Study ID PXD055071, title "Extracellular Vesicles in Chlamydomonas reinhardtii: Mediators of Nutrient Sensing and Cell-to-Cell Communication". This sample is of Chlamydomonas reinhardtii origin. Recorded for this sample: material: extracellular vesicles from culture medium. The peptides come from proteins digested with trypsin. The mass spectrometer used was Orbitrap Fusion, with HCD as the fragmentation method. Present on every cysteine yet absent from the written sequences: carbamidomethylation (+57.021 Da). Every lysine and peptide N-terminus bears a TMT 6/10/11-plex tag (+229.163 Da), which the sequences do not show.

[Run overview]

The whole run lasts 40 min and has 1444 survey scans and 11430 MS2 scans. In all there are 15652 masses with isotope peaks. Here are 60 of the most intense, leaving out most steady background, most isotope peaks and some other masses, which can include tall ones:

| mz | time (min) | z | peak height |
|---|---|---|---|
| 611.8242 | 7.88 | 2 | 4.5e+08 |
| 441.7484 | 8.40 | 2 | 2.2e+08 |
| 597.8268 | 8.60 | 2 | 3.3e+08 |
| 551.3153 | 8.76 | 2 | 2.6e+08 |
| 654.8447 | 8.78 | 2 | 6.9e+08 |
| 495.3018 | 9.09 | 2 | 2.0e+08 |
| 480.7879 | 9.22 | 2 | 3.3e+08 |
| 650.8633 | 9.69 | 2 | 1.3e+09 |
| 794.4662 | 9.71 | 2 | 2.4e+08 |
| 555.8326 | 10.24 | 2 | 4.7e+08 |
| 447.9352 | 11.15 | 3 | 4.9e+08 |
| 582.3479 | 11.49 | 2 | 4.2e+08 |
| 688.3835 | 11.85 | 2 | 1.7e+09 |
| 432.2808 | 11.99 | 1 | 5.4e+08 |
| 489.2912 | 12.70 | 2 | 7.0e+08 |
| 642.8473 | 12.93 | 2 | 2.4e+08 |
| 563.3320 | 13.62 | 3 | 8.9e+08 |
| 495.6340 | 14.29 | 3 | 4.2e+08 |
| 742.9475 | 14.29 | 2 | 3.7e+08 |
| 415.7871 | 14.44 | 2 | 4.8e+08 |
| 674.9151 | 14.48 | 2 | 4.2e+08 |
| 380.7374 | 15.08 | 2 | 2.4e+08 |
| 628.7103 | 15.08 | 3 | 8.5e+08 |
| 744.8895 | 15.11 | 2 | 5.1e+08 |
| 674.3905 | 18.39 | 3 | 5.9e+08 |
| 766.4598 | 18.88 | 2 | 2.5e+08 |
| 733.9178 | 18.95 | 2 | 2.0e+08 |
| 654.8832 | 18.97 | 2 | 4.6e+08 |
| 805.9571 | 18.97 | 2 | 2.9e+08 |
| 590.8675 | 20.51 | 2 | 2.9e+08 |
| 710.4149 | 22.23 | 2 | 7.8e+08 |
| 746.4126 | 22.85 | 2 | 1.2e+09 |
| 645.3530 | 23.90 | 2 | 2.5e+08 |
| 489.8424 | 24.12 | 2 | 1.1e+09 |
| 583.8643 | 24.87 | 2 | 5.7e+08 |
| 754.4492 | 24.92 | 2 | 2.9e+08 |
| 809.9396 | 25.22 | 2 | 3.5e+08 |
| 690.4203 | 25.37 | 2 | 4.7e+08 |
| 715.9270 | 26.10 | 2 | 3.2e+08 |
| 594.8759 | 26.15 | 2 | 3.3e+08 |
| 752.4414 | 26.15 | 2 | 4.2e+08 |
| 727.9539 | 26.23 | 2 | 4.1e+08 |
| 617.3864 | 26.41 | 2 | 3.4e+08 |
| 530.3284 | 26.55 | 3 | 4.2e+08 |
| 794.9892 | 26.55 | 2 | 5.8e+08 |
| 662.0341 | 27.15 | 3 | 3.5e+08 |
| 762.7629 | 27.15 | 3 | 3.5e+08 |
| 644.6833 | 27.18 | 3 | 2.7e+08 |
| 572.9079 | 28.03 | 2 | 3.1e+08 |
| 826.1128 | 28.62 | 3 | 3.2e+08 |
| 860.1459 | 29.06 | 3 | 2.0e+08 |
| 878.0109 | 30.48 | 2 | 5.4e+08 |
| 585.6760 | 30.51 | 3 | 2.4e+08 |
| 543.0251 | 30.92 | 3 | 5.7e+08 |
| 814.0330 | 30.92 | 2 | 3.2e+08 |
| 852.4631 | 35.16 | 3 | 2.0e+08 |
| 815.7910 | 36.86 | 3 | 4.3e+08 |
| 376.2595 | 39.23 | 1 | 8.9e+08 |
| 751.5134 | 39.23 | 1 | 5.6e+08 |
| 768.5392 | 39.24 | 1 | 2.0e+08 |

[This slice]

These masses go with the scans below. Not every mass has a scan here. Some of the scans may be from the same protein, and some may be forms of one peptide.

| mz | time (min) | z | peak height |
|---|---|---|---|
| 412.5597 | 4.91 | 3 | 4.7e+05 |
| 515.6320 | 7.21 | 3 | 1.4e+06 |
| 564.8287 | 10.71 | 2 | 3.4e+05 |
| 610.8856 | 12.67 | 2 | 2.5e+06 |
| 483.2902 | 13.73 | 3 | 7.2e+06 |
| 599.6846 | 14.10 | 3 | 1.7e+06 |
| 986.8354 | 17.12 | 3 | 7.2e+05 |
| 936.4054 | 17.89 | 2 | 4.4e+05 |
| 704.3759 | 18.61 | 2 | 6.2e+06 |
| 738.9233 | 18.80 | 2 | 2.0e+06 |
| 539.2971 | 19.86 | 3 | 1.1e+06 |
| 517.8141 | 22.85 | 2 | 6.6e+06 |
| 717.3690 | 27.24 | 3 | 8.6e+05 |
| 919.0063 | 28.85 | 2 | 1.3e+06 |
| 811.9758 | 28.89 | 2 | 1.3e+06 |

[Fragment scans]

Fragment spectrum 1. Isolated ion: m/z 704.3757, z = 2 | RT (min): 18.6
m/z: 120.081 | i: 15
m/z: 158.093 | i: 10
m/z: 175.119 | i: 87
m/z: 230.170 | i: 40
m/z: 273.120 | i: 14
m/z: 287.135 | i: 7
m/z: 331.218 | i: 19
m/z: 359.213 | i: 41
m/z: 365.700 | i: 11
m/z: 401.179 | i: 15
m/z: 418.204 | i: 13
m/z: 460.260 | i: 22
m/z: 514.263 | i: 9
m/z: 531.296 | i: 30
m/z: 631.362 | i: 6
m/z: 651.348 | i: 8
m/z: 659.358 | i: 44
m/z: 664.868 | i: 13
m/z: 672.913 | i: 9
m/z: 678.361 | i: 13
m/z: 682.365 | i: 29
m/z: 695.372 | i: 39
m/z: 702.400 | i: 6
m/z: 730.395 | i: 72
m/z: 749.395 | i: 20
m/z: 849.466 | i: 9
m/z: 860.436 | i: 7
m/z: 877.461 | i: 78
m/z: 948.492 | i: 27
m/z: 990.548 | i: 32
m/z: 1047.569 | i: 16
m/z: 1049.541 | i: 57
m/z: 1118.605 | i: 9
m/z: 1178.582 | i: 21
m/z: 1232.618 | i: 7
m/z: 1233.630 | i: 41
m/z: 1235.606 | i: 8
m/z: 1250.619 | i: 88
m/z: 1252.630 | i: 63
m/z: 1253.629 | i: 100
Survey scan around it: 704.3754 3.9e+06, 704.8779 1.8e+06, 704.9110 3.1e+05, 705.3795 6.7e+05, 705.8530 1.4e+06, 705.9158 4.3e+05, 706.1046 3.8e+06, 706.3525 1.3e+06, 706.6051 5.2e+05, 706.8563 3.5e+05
Top hit: ETAQAFLGADR, probability 0.99
Fragment annotation:
120.081: Imm-F
158.093: y1-NH3
175.119: y1
230.170: cleaved tag
273.120: y2-NH3
331.218: a1
359.213: b1
401.179: y4-NH3
418.204: y4
460.260: b2
514.263: y5-NH3
531.296: b3
631.362: a4
659.358: b4
678.361: y6
695.372: precursor-H2O 2+
702.400: a5
730.395: b5
749.395: y7
849.466: a6
860.436: b6-NH3
877.461: b6
948.492: y9
990.548: b7
1047.569: b8
1049.541: y10
1118.605: b9
1233.630: b10

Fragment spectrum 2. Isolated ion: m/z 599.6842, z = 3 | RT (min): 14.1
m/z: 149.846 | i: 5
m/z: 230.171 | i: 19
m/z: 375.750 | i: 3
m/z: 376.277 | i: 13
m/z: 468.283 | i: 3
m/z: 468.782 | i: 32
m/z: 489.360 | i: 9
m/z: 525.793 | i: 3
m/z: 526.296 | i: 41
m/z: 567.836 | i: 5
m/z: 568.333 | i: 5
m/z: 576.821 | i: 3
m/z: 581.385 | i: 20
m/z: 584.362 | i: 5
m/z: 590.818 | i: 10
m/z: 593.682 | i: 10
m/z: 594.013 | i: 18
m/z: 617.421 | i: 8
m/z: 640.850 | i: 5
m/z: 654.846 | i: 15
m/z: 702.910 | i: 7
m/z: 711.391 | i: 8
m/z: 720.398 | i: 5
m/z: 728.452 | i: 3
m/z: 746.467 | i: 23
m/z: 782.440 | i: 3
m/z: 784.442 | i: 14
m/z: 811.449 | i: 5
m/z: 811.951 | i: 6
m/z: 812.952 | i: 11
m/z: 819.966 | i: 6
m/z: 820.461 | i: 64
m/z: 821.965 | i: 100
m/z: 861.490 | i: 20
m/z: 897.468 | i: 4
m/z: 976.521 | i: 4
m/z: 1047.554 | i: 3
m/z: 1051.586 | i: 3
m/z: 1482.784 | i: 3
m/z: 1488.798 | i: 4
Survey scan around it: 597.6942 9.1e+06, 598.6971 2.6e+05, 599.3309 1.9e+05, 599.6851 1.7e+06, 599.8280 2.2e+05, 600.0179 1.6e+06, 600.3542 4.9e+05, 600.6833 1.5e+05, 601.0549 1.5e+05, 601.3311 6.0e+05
Top hit: YKADDEQLK, probability 0.99
Fragment annotation:
230.171: cleaved tag
375.750: b2 2+
376.277: y1
468.782: b4 2+
489.360: y2
526.296: b5 2+
590.818: b6 2+
593.682: precursor-H2O 3+
594.013: precursor-NH3 3+
617.421: y3
654.846: b7 2+
702.910: y8 2+
711.391: b8 2+
728.452: y4-H2O
746.467: y4
861.490: y5
976.521: y6
1047.554: y7
1051.586: b5

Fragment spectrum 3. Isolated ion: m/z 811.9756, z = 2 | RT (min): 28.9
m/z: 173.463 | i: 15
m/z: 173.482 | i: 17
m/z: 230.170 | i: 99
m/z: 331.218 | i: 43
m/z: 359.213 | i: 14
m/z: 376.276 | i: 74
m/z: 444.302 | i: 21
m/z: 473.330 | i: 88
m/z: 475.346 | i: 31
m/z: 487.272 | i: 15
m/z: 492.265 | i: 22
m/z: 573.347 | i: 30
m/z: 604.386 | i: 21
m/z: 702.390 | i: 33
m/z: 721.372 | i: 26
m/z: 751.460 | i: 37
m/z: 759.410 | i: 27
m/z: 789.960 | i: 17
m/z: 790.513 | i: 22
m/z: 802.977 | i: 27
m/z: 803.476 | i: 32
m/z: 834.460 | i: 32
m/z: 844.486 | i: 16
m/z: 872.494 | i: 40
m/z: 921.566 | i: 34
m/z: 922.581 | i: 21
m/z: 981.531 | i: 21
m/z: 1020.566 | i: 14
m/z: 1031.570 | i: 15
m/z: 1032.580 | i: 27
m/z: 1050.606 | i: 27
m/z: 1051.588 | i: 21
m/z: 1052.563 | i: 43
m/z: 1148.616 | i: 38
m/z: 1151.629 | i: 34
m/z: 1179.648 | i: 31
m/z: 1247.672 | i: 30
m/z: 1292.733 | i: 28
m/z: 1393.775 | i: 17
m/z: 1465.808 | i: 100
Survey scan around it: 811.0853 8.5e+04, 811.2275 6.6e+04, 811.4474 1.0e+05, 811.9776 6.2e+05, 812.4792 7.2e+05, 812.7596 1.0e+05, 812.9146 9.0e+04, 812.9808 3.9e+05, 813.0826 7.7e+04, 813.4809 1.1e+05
Top hit: TIEEGIFEVK, probability 0.99
Fragment annotation:
230.170: cleaved tag
331.218: b1
376.276: y1
444.302: b2
475.346: y2
573.347: b3
604.386: y3
702.390: b4
751.460: y4
759.410: b5
802.977: precursor-H2O 2+
803.476: precursor-H2O 2+ M+1
872.494: b6
921.566: y6
1032.580: y7-H2O
1050.606: y7
1148.616: b8
1179.648: y8
1247.672: b9
1292.733: y9

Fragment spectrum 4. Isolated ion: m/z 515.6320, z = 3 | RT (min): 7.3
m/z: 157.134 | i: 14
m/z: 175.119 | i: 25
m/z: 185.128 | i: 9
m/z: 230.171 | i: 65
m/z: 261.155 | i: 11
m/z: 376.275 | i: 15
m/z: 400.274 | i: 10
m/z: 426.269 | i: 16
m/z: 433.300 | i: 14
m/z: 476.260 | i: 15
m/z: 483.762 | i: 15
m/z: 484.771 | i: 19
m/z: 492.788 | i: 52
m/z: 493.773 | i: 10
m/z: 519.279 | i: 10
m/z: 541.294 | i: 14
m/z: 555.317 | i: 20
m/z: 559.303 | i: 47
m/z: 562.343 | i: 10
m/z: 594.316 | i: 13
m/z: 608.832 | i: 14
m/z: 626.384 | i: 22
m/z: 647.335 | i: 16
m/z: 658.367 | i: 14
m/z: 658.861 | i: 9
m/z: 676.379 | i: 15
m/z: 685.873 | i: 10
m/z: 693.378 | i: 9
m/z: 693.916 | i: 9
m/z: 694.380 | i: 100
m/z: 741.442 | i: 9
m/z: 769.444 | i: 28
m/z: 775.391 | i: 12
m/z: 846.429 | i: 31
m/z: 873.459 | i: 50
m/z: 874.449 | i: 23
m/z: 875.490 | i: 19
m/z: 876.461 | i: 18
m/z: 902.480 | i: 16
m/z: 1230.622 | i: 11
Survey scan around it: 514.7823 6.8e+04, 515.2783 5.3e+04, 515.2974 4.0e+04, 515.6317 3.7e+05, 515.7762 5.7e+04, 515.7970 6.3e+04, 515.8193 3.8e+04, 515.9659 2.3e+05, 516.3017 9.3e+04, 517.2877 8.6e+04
Top hit: VASRPENEGK, probability 0.99
Fragment annotation:
230.171: cleaved tag
376.275: y1
400.274: b2
433.300: y2
483.762: b7-NH3 2+
562.343: y3
608.832: y9 2+
626.384: b4-NH3
658.367: y4-H2O
676.379: y4
902.480: y6

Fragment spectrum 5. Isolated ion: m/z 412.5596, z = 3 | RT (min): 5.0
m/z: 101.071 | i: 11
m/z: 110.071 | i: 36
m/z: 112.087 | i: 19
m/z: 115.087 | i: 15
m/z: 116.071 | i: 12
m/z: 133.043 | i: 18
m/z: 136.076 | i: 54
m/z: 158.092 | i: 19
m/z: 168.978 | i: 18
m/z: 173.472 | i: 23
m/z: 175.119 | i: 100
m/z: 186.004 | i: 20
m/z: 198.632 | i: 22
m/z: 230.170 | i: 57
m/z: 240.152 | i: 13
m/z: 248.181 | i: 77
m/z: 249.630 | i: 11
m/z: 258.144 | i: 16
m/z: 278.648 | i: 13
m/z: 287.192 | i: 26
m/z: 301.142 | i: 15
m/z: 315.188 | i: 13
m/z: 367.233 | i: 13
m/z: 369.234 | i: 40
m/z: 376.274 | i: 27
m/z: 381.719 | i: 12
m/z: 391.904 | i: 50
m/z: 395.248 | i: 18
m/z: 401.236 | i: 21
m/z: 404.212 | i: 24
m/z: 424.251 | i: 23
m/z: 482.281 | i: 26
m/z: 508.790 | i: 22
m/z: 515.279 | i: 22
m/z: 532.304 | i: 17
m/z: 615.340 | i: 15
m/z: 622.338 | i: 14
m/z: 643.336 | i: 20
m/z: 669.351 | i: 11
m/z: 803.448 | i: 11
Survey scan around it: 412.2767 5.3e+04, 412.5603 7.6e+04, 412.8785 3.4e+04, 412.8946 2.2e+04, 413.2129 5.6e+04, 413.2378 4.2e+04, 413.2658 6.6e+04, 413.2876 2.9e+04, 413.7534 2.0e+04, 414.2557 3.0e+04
Top hit: GHCGIAHVR, probability 0.95
Fragment annotation:
110.071: Imm-H
112.087: Imm-R-NH3
133.043: Imm-C(cam)
158.092: y1-NH3
175.119: y1
230.170: cleaved tag
287.192: b1
404.212: b6-H2O 2+
424.251: b2
482.281: y4

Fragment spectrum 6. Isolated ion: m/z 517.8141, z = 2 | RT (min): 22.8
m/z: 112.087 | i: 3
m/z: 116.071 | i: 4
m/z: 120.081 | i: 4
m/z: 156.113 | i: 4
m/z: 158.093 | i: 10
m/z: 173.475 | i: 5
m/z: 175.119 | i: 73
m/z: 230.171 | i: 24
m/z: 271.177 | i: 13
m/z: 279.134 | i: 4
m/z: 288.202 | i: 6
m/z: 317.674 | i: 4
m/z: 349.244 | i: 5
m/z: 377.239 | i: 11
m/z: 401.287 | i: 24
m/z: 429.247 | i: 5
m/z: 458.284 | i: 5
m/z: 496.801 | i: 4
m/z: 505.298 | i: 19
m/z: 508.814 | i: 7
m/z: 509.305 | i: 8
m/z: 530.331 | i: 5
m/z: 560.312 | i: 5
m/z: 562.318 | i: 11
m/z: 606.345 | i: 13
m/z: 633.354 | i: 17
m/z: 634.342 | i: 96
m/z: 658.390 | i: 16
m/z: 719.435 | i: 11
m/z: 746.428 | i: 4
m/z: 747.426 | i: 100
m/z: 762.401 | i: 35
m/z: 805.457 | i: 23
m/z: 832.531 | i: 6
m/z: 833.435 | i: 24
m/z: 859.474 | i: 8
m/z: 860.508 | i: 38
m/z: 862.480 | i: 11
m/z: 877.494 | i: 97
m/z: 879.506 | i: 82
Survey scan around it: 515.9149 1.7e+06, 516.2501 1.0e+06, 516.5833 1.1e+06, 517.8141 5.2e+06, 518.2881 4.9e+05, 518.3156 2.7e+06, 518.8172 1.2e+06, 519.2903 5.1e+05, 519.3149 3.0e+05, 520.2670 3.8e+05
Top hit: GAFELLR, probability 0.80
Fragment annotation:
112.087: Imm-R-NH3
120.081: Imm-F
158.093: y1-NH3
175.119: y1
230.171: cleaved tag
271.177: y2-NH3
288.202: y2
401.287: y3
505.298: b3
508.814: precursor-H2O 2+
509.305: precursor-NH3 2+
530.331: y4
606.345: a4
634.342: b4
719.435: a5
747.426: b5
860.508: b6

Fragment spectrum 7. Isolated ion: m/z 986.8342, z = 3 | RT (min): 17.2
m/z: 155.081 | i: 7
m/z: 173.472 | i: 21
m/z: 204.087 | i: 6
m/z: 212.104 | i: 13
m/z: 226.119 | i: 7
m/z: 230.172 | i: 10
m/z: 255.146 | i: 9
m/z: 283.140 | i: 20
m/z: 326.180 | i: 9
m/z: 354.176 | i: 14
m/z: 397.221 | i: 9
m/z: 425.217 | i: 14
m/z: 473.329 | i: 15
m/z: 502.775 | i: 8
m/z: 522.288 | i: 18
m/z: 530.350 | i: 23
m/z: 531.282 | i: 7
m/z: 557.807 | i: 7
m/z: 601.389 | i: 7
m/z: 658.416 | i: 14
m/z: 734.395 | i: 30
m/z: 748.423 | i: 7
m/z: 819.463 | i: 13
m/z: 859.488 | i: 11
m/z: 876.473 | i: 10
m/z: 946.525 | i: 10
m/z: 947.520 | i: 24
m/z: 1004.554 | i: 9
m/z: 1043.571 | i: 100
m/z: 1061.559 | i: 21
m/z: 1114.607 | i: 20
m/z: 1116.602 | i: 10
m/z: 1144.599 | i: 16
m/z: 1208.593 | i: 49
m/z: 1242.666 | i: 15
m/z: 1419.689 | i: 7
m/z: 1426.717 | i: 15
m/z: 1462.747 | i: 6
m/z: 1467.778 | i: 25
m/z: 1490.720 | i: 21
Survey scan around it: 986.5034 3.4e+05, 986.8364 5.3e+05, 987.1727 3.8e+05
Top hit: LYQGGAGAGGM[Oxidation]PGGAPGAGAAPSGGSGAGPK picked at isotope +1, probability 0.95
Fragment annotation:
155.081: PG internal
212.104: PGG internal
226.119: GAP internal
230.172: cleaved tag
283.140: PGGA internal
354.176: PGAGA internal
425.217: PGAGAA internal
473.329: y2
522.288: y10 2+
530.350: y3
557.807: y11 2+
601.389: y4
658.416: y5
734.395: y16 2+
748.423: b5
819.463: b6
859.488: y8
876.473: b7
946.525: y9
947.520: b8
1043.571: y10
1061.559: b10
1114.607: y11
1144.599: b11-CH4SO
1208.593: b11
1242.666: y13
1419.689: b14
1467.778: y16
1490.720: b15

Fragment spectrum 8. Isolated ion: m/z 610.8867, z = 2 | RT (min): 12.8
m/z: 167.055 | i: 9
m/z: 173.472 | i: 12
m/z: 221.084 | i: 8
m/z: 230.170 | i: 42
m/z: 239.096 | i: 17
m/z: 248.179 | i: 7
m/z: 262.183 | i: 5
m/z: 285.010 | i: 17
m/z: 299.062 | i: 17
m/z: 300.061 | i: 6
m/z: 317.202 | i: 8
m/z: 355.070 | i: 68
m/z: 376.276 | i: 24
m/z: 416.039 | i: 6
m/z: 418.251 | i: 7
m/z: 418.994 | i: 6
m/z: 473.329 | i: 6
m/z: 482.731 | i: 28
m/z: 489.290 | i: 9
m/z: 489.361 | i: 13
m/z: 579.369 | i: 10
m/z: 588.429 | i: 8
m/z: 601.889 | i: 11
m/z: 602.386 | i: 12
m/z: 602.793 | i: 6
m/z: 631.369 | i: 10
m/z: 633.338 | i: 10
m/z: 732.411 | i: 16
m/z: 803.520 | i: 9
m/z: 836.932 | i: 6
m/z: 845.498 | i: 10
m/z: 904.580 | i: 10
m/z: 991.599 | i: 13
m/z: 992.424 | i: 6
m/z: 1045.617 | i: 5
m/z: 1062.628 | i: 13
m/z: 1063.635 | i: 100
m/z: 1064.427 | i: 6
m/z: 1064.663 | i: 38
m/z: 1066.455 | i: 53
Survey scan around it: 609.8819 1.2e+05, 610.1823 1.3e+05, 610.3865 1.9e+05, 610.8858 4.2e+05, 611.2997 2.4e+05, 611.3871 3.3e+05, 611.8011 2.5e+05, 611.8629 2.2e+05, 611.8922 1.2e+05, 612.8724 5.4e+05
Top hit: STSQVLK, probability 0.99
Fragment annotation:
230.170: cleaved tag
317.202: b1
376.276: y1
418.251: b2
489.361: y2
588.429: y3
633.338: b4
732.411: b5
803.520: y5
845.498: b6

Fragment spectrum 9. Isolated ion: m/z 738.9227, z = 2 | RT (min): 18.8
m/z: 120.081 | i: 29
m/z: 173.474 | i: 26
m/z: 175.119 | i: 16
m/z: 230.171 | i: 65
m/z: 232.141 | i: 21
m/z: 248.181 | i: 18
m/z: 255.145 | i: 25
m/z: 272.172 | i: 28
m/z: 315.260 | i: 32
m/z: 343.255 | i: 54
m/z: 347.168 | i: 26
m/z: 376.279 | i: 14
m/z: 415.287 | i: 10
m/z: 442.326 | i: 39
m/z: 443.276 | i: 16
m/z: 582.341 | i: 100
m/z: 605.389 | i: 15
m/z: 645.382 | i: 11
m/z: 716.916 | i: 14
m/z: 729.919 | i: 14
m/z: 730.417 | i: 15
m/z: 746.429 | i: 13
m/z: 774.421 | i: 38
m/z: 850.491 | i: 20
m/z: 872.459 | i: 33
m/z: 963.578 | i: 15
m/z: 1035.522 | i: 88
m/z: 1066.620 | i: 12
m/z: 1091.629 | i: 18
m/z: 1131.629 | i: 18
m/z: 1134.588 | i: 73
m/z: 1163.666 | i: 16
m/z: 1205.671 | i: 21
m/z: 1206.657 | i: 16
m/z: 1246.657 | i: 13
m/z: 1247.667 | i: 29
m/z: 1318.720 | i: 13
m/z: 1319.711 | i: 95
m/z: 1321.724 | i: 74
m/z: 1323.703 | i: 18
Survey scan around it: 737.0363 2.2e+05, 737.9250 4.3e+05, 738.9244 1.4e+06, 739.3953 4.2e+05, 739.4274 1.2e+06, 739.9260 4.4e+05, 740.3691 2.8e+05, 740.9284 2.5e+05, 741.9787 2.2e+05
Top hit: LVYGSTLQNPR, probability 0.99
Fragment annotation:
175.119: y1
230.171: cleaved tag
255.145: y2-NH3
272.172: y2
315.260: a1
343.255: b1
442.326: b2
605.389: b3
729.919: precursor-H2O 2+
730.417: precursor-NH3 2+
850.491: b6
872.459: y8
963.578: b7
1035.522: y9
1091.629: b8
1134.588: y10
1205.671: b9

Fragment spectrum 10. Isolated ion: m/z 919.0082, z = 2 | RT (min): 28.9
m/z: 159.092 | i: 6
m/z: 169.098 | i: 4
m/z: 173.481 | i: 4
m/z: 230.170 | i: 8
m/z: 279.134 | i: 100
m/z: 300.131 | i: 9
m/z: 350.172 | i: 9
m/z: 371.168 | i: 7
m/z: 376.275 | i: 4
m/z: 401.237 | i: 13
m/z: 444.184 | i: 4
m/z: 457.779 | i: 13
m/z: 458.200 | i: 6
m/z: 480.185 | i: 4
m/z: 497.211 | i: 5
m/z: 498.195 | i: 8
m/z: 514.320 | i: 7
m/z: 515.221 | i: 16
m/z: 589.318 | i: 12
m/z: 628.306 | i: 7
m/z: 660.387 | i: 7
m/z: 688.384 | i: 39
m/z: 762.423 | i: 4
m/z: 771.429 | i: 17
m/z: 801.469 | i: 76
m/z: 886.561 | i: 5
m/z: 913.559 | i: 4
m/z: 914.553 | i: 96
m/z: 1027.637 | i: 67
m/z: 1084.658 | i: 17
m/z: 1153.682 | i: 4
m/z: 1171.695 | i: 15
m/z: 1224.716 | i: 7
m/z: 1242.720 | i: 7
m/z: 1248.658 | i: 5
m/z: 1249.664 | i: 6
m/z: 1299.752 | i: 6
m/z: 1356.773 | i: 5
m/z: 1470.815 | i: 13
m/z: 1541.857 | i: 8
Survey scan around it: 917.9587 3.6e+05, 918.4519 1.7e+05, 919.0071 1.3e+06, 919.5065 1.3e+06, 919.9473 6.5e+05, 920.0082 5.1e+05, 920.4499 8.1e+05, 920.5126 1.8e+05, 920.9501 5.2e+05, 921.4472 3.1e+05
Top hit: unidentified

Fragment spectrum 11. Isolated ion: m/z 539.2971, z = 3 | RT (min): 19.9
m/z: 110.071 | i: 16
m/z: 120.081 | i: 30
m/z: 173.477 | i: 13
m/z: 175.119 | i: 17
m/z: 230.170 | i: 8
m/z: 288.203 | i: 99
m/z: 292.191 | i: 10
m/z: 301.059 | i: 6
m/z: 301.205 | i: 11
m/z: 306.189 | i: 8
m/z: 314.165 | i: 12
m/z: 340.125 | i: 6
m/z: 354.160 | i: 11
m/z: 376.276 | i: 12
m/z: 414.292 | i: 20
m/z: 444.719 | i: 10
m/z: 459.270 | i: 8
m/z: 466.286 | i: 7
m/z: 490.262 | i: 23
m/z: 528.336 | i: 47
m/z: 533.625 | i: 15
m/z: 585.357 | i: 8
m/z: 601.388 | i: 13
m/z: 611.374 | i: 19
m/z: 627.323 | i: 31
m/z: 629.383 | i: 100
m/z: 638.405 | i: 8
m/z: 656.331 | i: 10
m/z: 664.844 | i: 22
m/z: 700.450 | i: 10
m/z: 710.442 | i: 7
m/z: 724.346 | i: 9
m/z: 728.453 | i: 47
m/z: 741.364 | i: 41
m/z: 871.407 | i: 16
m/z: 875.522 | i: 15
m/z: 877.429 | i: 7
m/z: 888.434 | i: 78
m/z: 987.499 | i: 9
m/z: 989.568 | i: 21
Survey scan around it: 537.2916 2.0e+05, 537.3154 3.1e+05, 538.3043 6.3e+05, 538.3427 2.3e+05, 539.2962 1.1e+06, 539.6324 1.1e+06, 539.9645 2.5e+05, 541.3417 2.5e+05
Top hit: AINTVFNHSDLR, probability 0.99
Fragment annotation:
110.071: Imm-H
120.081: Imm-F
175.119: y1
230.170: cleaved tag
288.203: y2
301.205: b1
314.165: y5 2+
340.125: HSD internal
414.292: b2
444.719: y7 2+
490.262: y4
528.336: b3
533.625: precursor-NH3 3+
601.388: a4
611.374: b4-H2O
627.323: y5
629.383: b4
656.331: b10-NH3 2+
664.844: b10 2+
710.442: b5-H2O
724.346: y6-NH3
728.453: b5
741.364: y6
871.407: y7-NH3
875.522: b6
888.434: y7
987.499: y8
989.568: b7

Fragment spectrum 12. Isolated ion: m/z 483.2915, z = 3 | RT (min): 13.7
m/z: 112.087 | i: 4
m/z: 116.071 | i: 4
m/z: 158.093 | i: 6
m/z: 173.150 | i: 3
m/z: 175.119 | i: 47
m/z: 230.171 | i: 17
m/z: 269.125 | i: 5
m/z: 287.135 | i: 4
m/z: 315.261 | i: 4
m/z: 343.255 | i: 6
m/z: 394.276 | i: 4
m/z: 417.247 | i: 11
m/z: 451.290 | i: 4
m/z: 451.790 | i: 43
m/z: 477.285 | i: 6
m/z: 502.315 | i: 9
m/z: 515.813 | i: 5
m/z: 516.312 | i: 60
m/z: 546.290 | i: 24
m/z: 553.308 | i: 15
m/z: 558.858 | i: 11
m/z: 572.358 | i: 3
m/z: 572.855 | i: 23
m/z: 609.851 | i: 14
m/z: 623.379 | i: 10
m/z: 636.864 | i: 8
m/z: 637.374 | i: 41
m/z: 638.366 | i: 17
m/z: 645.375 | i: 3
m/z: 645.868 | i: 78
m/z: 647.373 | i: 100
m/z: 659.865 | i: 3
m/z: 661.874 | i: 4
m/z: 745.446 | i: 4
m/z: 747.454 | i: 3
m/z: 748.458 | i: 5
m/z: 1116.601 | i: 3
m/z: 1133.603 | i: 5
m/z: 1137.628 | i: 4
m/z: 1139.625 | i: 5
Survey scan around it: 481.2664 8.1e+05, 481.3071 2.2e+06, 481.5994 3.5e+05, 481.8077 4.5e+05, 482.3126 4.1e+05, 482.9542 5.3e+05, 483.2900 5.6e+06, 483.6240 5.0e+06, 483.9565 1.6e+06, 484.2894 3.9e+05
Top hit: LSKDEIER, probability 0.99
Fragment annotation:
112.087: Imm-R-NH3
158.093: y1-NH3
175.119: y1
230.171: cleaved tag
287.135: y2-NH3
315.261: a1
343.255: b1
394.276: b3 2+
417.247: y3
451.790: b4 2+
477.285: precursor-H2O 3+
516.312: b5 2+
546.290: y4
553.308: y7 2+
572.855: b6 2+
637.374: b7 2+

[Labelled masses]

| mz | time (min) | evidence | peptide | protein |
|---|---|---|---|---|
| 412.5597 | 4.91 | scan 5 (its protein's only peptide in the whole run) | GHCGIAHVR | amidophosphoribosyltransferase (A0A2K3DSL4) (rests on one peptide) |
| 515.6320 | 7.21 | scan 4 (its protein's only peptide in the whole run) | VASRPENEGK | Cysteine synthase (A8ISA9) (rests on one peptide) |
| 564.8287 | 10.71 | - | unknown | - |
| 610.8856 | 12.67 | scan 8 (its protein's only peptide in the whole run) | STSQVLK | Desiccation-related protein PCC13-62 (A8HQR8) (rests on one peptide) |
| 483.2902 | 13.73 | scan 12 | LSKDEIER | HSP70 |
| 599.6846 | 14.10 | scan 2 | YKADDEQLK | HSP70 |
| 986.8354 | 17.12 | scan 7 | LYQGGAGAGGM[Oxidation]PGGAPGAGAAPSGGSGAGPK picked at isotope +1 | a variant or close relative of HSP70 |
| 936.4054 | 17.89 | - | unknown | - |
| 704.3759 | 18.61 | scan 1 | ETAQAFLGADR | a variant or close relative of HSP70 |
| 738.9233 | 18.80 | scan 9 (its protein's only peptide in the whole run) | LVYGSTLQNPR | Hydroxyproline O-arabinosyltransferase-like domain-containing protein (A8JB80) (rests on one peptide) |
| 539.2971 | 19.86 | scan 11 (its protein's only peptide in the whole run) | AINTVFNHSDLR | 3-oxoacyl-[acyl-carrier-protein] synthase (A8JCK1) (rests on one peptide) |
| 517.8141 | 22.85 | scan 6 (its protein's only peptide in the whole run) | GAFELLR (uncertain) | Galactokinase (A0A2K3CR25), if the peptide is right (rests on one peptide) |
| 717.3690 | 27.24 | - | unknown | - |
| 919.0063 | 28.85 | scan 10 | unknown | - |
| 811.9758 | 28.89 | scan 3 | TIEEGIFEVK | HSP70 |

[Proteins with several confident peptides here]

- Scans 1, 2, 3, 7 and 12: 5 peptides of Heat shock 70 kDa protein (HSP70, P25840) or of its close relatives.